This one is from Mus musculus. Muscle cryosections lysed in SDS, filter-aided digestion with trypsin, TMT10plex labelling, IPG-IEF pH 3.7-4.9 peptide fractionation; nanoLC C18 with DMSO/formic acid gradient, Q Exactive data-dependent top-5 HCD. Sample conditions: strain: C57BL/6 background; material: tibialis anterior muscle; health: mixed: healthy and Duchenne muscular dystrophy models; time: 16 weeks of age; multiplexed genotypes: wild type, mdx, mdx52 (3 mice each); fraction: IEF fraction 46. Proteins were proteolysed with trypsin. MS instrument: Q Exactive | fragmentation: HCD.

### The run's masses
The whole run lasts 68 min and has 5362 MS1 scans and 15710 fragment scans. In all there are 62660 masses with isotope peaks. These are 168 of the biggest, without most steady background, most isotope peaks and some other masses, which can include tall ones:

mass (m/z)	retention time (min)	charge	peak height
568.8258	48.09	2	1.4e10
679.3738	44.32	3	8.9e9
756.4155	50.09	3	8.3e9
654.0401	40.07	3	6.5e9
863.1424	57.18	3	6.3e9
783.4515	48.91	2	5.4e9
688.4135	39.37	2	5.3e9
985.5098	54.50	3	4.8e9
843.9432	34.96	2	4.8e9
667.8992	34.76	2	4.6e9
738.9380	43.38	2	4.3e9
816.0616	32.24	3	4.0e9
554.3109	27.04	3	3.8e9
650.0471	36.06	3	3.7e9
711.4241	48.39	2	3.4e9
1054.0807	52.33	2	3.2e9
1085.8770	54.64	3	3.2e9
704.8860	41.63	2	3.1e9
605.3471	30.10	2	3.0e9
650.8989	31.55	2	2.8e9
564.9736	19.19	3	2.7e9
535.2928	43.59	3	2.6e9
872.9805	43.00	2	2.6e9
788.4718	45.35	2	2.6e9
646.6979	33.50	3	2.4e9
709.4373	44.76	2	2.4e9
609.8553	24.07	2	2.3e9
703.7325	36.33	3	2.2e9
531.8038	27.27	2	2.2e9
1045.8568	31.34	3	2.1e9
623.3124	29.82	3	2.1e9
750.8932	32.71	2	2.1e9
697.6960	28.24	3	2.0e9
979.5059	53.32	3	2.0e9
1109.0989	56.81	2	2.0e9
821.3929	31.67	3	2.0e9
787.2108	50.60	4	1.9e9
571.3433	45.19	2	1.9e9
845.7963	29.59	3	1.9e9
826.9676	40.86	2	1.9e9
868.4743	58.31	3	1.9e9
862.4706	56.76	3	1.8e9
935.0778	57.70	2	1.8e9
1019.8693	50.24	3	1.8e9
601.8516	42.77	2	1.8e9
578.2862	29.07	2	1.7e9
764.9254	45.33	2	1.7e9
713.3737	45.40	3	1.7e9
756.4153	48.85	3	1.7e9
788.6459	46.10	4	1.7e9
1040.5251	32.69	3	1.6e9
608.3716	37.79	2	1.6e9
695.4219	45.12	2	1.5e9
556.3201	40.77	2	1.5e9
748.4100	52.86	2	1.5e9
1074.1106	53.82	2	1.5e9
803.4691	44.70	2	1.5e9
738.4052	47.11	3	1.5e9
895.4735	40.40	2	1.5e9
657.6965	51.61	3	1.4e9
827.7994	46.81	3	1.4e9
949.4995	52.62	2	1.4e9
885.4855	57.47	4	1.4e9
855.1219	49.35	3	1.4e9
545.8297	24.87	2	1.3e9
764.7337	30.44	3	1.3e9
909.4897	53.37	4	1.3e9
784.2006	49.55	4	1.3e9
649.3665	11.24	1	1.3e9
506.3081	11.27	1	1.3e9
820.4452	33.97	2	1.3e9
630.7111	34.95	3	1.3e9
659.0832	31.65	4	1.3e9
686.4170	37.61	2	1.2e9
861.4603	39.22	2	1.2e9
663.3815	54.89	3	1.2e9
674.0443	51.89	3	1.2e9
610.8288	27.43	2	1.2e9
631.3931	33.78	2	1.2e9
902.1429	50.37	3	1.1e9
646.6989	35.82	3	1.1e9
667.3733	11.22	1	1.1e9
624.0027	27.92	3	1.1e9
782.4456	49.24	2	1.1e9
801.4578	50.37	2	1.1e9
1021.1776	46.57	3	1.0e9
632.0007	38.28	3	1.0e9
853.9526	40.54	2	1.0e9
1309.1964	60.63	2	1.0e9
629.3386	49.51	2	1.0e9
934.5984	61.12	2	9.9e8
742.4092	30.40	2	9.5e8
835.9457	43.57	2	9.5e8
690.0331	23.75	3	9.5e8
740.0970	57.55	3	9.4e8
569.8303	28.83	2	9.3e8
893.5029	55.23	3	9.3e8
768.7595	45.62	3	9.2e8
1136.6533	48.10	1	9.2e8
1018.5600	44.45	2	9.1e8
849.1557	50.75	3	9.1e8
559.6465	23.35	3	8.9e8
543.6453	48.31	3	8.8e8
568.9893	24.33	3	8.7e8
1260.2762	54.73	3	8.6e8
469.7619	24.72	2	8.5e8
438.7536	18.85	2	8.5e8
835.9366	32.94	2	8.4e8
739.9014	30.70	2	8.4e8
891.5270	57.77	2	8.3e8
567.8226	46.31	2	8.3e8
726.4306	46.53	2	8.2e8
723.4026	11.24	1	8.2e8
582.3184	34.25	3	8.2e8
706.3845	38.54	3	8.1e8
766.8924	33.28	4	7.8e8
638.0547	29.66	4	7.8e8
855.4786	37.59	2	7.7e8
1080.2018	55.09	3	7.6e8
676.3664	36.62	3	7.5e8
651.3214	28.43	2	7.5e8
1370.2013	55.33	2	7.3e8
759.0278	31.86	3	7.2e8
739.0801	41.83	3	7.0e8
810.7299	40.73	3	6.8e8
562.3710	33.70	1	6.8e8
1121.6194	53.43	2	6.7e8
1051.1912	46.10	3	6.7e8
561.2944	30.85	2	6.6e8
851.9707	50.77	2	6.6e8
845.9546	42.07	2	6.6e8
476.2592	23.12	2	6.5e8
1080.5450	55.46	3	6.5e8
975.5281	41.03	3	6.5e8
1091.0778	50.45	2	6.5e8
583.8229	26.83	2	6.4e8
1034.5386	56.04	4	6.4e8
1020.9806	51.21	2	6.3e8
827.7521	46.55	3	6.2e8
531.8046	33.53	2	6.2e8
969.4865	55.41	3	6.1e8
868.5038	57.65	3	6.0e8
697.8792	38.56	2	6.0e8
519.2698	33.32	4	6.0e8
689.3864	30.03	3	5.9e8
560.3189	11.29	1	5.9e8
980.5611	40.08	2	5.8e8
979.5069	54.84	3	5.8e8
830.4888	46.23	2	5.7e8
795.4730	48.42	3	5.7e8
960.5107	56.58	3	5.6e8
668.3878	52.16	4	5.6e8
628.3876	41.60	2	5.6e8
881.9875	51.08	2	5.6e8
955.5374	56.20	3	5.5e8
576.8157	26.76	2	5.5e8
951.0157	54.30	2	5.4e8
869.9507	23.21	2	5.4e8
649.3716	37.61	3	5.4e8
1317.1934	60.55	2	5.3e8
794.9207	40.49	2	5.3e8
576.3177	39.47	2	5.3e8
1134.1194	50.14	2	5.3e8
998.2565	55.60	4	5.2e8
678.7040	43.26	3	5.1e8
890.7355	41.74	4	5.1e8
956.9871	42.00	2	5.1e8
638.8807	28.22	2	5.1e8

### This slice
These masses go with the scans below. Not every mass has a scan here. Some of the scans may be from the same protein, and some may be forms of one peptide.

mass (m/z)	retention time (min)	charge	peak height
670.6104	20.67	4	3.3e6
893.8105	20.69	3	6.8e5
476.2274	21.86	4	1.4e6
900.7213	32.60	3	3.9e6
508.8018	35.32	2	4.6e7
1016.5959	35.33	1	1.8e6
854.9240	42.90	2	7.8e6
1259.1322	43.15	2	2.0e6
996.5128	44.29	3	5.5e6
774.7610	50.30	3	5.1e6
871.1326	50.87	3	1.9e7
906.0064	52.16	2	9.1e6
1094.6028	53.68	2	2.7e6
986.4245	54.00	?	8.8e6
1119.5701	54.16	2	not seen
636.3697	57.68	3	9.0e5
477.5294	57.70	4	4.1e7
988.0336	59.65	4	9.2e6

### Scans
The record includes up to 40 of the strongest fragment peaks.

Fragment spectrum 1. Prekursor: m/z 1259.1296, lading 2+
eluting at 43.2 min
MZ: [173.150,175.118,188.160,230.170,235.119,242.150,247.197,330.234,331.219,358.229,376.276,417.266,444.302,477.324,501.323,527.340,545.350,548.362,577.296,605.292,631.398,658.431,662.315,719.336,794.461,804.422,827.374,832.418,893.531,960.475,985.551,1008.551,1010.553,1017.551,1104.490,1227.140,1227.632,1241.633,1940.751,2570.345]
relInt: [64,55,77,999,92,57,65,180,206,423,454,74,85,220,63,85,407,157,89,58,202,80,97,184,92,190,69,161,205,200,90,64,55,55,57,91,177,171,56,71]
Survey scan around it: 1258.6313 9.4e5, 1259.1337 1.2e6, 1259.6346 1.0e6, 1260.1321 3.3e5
Proposed sequence: [TMT6plex]-QSC[Carbamidomethyl]GGLQLQNEDVYM[Oxidation]ATK[TMT6plex] via the M+1 peak
Confidence: 85%
Next best: [TMT6plex]-QSC[Carbamidomethyl]GGLQLQN[Deamidated]EDVYM[Oxidation]ATK[TMT6plex] [10%]
Either deamidation, or the instrument picked a heavier isotope.
Protein: Mitochondrial 10-formyltetrahydrofolate dehydrogenase (Aldh1l2, Q8K009)
Interpreted peaks, assuming the first: intact tag = 230.170, a1 = 330.234, b1 = 358.229, y1 = 376.276, a2 = 417.266, y2 = 477.324, y3 = 548.362, a3 = 577.296, b3 = 605.292, y4-CH4SO = 631.398, b4 = 662.315, b5 = 719.336, y5-CH4SO = 794.461, a6 = 804.422, b6 = 832.418, y6-CH4SO = 893.531, b7 = 960.475, y7-CH4SO = 1008.551

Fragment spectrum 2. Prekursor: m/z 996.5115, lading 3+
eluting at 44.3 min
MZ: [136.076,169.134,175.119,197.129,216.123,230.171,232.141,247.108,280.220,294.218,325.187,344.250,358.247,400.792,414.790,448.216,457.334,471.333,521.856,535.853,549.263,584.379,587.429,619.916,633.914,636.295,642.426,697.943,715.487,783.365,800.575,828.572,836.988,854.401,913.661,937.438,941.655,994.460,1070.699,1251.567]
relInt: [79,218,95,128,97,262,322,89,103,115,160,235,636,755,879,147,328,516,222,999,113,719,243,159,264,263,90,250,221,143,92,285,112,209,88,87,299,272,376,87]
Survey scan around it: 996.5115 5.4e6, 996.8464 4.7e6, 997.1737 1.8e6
Proposed sequence: [TMT6plex]-K[TMT6plex]QLIEPVQYDEQGM[Oxidation]AFSTSEGR
Confidence: 99%
Protein: Small ribosomal subunit protein uS9m (Mrps9, Q9D7N3)
Interpreted peaks: imm Y = 136.076, int PV-CO = 169.134, y1 = 175.119, int PV = 197.129, intact tag = 230.171, y2 = 232.141, b1^2 = 294.218, int PVQ = 325.187, b2^2 = 358.247, b3^2 = 414.790, y4 = 448.216, b4^2 = 471.333, b5^2 = 535.853, y5 = 549.263, b6^2 = 584.379, b1 = 587.429, b7^2 = 633.914, y6 = 636.295, b8^2 = 697.943, b2 = 715.487, y7 = 783.365, a3 = 800.575, b3 = 828.572, b10^2 = 836.988, y8 = 854.401, a4 = 913.661, y9-CH4SO = 937.438, b4 = 941.655, y10-CH4SO = 994.460, b5 = 1070.699, y12-CH4SO = 1251.567

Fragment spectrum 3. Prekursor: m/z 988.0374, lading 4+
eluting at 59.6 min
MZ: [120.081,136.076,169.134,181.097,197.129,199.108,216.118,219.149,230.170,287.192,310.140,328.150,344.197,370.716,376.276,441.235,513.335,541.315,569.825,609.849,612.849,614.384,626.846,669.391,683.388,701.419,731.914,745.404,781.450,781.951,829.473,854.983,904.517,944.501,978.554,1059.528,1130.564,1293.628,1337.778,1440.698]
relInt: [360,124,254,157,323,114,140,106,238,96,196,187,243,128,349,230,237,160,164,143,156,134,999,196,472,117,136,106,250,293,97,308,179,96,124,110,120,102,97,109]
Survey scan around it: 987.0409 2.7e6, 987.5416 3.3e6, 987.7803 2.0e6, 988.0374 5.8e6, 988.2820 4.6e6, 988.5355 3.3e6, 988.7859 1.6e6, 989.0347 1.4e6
Proposed sequence: no confident match

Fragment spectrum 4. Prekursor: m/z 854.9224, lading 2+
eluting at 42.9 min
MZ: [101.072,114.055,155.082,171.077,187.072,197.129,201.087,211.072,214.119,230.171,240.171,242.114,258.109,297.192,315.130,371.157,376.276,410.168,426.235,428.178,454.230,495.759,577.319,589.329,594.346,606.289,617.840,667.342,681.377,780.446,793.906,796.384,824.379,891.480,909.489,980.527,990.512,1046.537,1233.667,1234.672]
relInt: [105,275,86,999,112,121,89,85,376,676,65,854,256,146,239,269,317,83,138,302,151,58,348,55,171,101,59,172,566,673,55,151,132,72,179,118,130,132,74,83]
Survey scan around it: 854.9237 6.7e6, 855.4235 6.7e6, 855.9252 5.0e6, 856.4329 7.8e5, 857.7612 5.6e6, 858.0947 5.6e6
Proposed sequence: not identified

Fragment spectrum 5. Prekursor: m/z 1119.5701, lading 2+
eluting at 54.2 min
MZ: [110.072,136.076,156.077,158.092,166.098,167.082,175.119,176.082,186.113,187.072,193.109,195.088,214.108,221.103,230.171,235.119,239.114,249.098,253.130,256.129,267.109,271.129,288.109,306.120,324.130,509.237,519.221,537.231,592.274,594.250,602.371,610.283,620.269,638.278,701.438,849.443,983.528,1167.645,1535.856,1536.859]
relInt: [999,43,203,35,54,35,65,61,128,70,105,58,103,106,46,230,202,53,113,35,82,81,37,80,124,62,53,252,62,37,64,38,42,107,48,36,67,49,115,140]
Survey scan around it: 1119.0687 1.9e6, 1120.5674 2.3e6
Proposed sequence: not identified

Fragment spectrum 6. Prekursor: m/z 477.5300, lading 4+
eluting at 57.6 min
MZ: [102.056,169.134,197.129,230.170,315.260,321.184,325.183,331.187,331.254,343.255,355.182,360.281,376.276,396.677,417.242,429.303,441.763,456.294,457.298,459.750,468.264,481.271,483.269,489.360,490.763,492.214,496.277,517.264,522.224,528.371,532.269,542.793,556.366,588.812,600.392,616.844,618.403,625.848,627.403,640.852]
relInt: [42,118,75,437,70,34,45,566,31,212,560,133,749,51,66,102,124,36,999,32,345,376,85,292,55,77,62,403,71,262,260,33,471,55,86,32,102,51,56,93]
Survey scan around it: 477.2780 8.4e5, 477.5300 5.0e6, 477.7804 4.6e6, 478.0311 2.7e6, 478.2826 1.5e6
Proposed sequence: [TMT6plex]-LNVAPVSDIIEIK[TMT6plex] + a calcium ion in place of two protons (+37.947 Da) (site open)
Confidence: 90%
Protein: Electron transfer flavoprotein subunit alpha, mitochondrial (Etfa, Q99LC5)
Interpreted peaks: int PV-CO = 169.134, int PV = 197.129, intact tag = 230.170, a1 = 315.260, b1 = 343.255, y1 = 376.276, a2 = 429.303, y5^2 = 441.763, b2 = 457.298, y2 = 489.360, y6-NH3^2 = 490.763, a3 = 528.371, y7^2 = 542.793, b3 = 556.366, b4 = 627.403, y9^2 = 640.852

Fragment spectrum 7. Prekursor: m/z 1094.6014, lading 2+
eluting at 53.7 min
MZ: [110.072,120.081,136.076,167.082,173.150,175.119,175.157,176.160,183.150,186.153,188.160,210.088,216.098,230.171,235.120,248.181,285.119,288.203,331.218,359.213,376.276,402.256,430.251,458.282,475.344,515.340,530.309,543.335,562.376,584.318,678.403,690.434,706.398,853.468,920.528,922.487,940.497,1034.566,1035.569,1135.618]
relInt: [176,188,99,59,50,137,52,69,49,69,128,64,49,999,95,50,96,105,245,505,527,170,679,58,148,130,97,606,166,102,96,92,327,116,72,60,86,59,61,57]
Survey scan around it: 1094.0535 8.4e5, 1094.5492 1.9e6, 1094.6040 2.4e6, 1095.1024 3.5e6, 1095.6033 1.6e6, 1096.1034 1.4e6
Proposed sequence: [TMT6plex]-EALYFSLTNTEQSVK[TMT6plex]
Confidence: 99%
Protein: Nidogen-2 (Nid2, O88322)
Interpreted peaks: imm F = 120.081, imm Y = 136.076, int TN = 216.098, intact tag = 230.171, a1 = 331.218, b1 = 359.213, y1 = 376.276, a2 = 402.256, b2 = 430.251, y2 = 475.344, a3 = 515.340, b3 = 543.335, y3 = 562.376, a4 = 678.403, y4 = 690.434, b4 = 706.398, b5 = 853.468, y6 = 920.528, b6-H2O = 922.487, b6 = 940.497, y7 = 1034.566, b7-H2O = 1035.569, y8 = 1135.618

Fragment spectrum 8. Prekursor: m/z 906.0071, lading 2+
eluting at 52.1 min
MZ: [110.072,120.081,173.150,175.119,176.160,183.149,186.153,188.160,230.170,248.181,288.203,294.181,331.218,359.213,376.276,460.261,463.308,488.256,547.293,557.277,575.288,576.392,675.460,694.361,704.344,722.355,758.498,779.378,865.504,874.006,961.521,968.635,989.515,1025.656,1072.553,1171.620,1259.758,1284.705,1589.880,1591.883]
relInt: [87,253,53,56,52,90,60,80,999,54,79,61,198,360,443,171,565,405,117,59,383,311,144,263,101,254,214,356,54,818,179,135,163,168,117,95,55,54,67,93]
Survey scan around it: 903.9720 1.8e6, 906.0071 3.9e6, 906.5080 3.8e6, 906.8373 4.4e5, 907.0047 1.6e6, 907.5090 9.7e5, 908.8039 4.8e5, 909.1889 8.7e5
Proposed sequence: [TMT6plex]-EESFGPIM[Oxidation]VISK[TMT6plex]
Confidence: 99%
Protein: Mitochondrial 10-formyltetrahydrofolate dehydrogenase (Aldh1l2, Q8K009)
Interpreted peaks: imm F = 120.081, intact tag = 230.170, a1 = 331.218, b1 = 359.213, y1 = 376.276, a2 = 460.261, y2 = 463.308, b2 = 488.256, a3 = 547.293, b3-H2O = 557.277, b3 = 575.288, y3 = 576.392, y4 = 675.460, a4 = 694.361, b4-H2O = 704.344, b4 = 722.355, y5-CH4SO = 758.498, b5 = 779.378, parent-CH4SO^2 = 874.006, a7 = 961.521, y7-CH4SO = 968.635, b7 = 989.515, y8-CH4SO = 1025.656, b8-CH4SO = 1072.553, b9-CH4SO = 1171.620, y10-CH4SO = 1259.758, b10-CH4SO = 1284.705

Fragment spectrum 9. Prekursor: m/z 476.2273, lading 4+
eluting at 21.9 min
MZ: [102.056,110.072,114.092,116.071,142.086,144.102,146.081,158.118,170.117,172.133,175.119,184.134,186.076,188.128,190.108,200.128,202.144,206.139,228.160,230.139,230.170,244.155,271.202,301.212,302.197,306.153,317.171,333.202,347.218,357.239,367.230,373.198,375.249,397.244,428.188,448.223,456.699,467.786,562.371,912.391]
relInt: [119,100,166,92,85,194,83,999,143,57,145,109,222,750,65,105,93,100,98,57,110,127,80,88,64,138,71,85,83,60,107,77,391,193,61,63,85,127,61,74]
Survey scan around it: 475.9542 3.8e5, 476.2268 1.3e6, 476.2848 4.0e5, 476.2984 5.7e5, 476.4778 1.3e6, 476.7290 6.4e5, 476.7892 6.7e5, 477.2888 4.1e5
Proposed sequence: [TMT6plex]-HEDEDGIVSSEYHR
Confidence: 65%
Next best: other [35%]
Protein: Histidine rich calcium binding protein (Hrc, G5E8J6), if the peptide is right
Interpreted peaks: imm E = 102.056, imm H = 110.072, y1 = 175.119, intact tag = 230.170, b3^2 = 306.153, b1 = 367.230, b5^2 = 428.188, b6^2 = 456.699, b6 = 912.391

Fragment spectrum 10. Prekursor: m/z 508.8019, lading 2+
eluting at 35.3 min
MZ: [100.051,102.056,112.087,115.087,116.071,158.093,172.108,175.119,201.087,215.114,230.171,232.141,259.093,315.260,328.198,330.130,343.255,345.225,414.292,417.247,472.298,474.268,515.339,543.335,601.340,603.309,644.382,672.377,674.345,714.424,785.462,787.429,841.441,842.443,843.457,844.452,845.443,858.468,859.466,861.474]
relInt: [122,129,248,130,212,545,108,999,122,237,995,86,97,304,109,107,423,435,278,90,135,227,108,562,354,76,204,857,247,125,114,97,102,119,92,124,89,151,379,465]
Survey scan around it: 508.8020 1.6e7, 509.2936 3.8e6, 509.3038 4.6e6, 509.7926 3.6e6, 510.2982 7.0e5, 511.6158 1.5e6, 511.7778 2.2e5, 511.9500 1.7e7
Proposed sequence: [TMT6plex]-LAEELGR
Confidence: 90%
Interpreted peaks: imm E = 102.056, imm R-NH3 = 112.087, y1-NH3 = 158.093, y1 = 175.119, int AE = 201.087, y2-NH3 = 215.114, intact tag = 230.171, y2 = 232.141, int EE = 259.093, a1 = 315.260, y3-NH3 = 328.198, int AEE = 330.130, b1 = 343.255, y3 = 345.225, b2 = 414.292, y4 = 474.268, a3 = 515.339, b3 = 543.335, y5 = 603.309, a4 = 644.382, b4 = 672.377, y6 = 674.345, b5 = 785.462

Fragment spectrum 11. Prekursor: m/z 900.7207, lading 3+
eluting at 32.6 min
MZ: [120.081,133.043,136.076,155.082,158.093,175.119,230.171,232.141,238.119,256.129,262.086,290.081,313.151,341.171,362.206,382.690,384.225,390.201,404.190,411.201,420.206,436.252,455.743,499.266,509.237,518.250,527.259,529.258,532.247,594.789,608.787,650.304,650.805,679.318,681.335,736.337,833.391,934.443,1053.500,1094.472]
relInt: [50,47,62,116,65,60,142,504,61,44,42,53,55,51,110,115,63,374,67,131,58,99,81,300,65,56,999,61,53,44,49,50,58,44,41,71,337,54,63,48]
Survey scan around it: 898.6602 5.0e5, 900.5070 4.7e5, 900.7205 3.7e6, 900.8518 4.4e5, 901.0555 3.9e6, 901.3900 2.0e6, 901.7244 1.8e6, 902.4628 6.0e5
Proposed sequence: [TMT6plex]-C[Carbamidomethyl]HPGTGVDYTC[Carbamidomethyl]EC[Carbamidomethyl]TPGFQGDGR
Confidence: 99%
Protein: Nidogen-2 (Nid2, O88322)
Interpreted peaks: imm F = 120.081, imm C(cam) = 133.043, imm Y = 136.076, int PG = 155.082, y1-NH3 = 158.093, y1 = 175.119, intact tag = 230.171, y2 = 232.141, int PGT-H2O = 238.119, int PGT = 256.129, int TC[Carbamidomethyl] = 262.086, int C[Carbamidomethyl]E = 290.081, int PGTG = 313.151, b4^2 = 341.171, a1 = 362.206, b5-H2O^2 = 382.690, b1 = 390.201, y4 = 404.190, b6-H2O^2 = 411.201, b6^2 = 420.206, a2 = 499.266, b8-H2O^2 = 518.250, b2 = 527.259, y5 = 532.247, b9^2 = 608.787, b10-H2O^2 = 650.304, b10-H2O^2 M+1 = 650.805, y6 = 679.318, b4 = 681.335, y7 = 736.337, y8 = 833.391, y9 = 934.443, b8 = 1053.500, y10 = 1094.472

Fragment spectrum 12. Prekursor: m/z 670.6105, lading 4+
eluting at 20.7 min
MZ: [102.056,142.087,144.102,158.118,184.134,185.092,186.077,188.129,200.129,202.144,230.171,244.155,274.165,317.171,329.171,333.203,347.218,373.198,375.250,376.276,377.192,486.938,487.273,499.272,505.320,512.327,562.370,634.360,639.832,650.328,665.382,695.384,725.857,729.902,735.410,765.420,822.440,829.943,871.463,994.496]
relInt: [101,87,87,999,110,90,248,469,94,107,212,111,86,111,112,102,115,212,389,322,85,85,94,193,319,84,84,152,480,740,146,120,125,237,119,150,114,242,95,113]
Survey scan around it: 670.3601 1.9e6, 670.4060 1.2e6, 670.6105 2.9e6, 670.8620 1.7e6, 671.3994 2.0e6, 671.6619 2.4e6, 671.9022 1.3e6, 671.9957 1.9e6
Proposed sequence: [TMT6plex]-K[TMT6plex]REQEAEEAETPSTEEK[TMT6plex] via the M+1 peak
Confidence: 99%
Protein: m7GpppX diphosphatase (Dcps, Q9DAR7)
Interpreted peaks: imm E = 102.056, intact tag = 230.171, y2-H2O^2 = 244.155, y1 = 376.276, b8^3 = 486.938, b8^3 M+1 = 487.273, y2 = 505.320, y3 = 634.360, b7^2 = 665.382, b8^2 = 729.902, y4 = 735.410, b9^2 = 765.420, y5 = 822.440, b10^2 = 829.943, b11-H2O^2 = 871.463

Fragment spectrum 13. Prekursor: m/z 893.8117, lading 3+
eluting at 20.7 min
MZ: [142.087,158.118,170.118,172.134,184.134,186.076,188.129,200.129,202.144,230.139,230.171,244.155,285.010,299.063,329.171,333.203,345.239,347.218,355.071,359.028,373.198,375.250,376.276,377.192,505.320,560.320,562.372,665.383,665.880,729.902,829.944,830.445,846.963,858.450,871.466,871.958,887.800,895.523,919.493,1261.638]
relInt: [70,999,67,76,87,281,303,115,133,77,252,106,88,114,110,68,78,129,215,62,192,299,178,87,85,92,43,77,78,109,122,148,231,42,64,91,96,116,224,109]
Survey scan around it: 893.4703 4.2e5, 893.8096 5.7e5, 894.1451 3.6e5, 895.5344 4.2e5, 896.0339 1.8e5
Proposed sequence: [TMT6plex]-K[TMT6plex]REQEAEEAETPSTEEK[TMT6plex] via the M+1 peak
Confidence: 90%
Protein: m7GpppX diphosphatase (Dcps, Q9DAR7)
Interpreted peaks: intact tag = 230.171, y2-H2O^2 = 244.155, y1 = 376.276, y2 = 505.320, b7^2 = 665.383, b7^2 M+1 = 665.880, b8^2 = 729.902, b10^2 = 829.944, b10^2 M+1 = 830.445, b11-H2O^2 = 871.466, b11-NH3^2 = 871.958, parent-NH3^3 = 887.800, y6 = 919.493

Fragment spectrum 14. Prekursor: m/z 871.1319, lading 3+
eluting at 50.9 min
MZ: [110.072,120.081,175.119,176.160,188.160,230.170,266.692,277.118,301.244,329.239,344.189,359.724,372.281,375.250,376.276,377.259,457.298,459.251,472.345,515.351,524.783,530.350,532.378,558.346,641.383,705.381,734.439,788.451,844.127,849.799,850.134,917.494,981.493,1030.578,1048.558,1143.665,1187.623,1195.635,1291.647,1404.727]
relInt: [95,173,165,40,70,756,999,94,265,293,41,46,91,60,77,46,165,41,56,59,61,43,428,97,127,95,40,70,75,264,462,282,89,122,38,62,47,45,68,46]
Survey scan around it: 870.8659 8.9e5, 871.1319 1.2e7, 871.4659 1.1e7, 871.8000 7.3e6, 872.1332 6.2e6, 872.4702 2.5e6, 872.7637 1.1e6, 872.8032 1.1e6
Proposed sequence: [TMT6plex]-VQTM[Oxidation]FEILLNENSEADK[TMT6plex]R
Confidence: 99%
Protein: Protein unc-45 homolog B (Unc45b, Q8CGY6)
Interpreted peaks: imm F = 120.081, y1 = 175.119, intact tag = 230.170, y2^2 = 266.692, int FE = 277.118, a1 = 301.244, b1 = 329.239, y4^2 = 359.724, b2 = 457.298, y6-NH3^2 = 459.251, y2-NH3 = 515.351, y7^2 = 524.783, a3 = 530.350, y2 = 532.378, b3 = 558.346, b4-CH4SO = 641.383, b4 = 705.381, b5-CH4SO = 788.451, parent-CH4SO^3 = 849.799, parent-CH4SO^3 M+1 = 850.134, y6-NH3 = 917.494, b6 = 981.493, b7-CH4SO = 1030.578, y7 = 1048.558, b8-CH4SO = 1143.665, y9 = 1291.647, y10 = 1404.727

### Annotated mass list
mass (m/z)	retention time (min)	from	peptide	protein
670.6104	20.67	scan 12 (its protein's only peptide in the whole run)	[TMT6plex]-K[TMT6plex]REQEAEEAETPSTEEK[TMT6plex] via the M+1 peak	Dcps (rests on one peptide)
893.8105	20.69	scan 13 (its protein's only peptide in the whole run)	[TMT6plex]-K[TMT6plex]REQEAEEAETPSTEEK[TMT6plex] via the M+1 peak	Dcps (rests on one peptide)
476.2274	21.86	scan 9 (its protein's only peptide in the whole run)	[TMT6plex]-HEDEDGIVSSEYHR (uncertain)	Hrc, if the peptide is right (rests on one peptide)
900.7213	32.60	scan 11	[TMT6plex]-C[Carbamidomethyl]HPGTGVDYTC[Carbamidomethyl]EC[Carbamidomethyl]TPGFQGDGR	Nid2
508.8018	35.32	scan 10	[TMT6plex]-LAEELGR	-
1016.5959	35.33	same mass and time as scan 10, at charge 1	[TMT6plex]-LAEELGR	-
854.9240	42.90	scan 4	unknown	-
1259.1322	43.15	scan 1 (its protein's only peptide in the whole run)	[TMT6plex]-QSC[Carbamidomethyl]GGLQLQNEDVYM[Oxidation]ATK[TMT6plex] via the M+1 peak	Aldh1l2 (rests on one peptide)
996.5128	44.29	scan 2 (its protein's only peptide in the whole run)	[TMT6plex]-K[TMT6plex]QLIEPVQYDEQGM[Oxidation]AFSTSEGR	Mrps9 (rests on one peptide)
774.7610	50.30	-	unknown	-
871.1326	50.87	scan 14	[TMT6plex]-VQTM[Oxidation]FEILLNENSEADK[TMT6plex]R	Unc45b
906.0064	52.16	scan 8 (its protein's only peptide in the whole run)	[TMT6plex]-EESFGPIM[Oxidation]VISK[TMT6plex]	Aldh1l2 (rests on one peptide)
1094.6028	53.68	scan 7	[TMT6plex]-EALYFSLTNTEQSVK[TMT6plex]	Nid2
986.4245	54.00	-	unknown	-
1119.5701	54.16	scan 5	unknown	-
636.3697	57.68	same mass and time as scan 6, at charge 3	[TMT6plex]-LNVAPVSDIIEIK[TMT6plex] with a calcium ion in place of two protons (+37.947 Da); the site is not settled	Etfa
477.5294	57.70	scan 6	[TMT6plex]-LNVAPVSDIIEIK[TMT6plex] and a calcium ion in place of two protons (+37.947 Da), position not fixed by the fragments	Etfa
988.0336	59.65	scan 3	unknown	-

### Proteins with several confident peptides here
- Scans 1 and 8: 2 peptides of Mitochondrial 10-formyltetrahydrofolate dehydrogenase (Aldh1l2, Q8K009). These scans cover residues 387-404 and 824-835 of its 923 residues.
- Scans 7 and 11: 2 peptides of Nidogen-2 (Nid2, O88322). These scans cover residues 239-253 and 799-820 of its 1403 residues.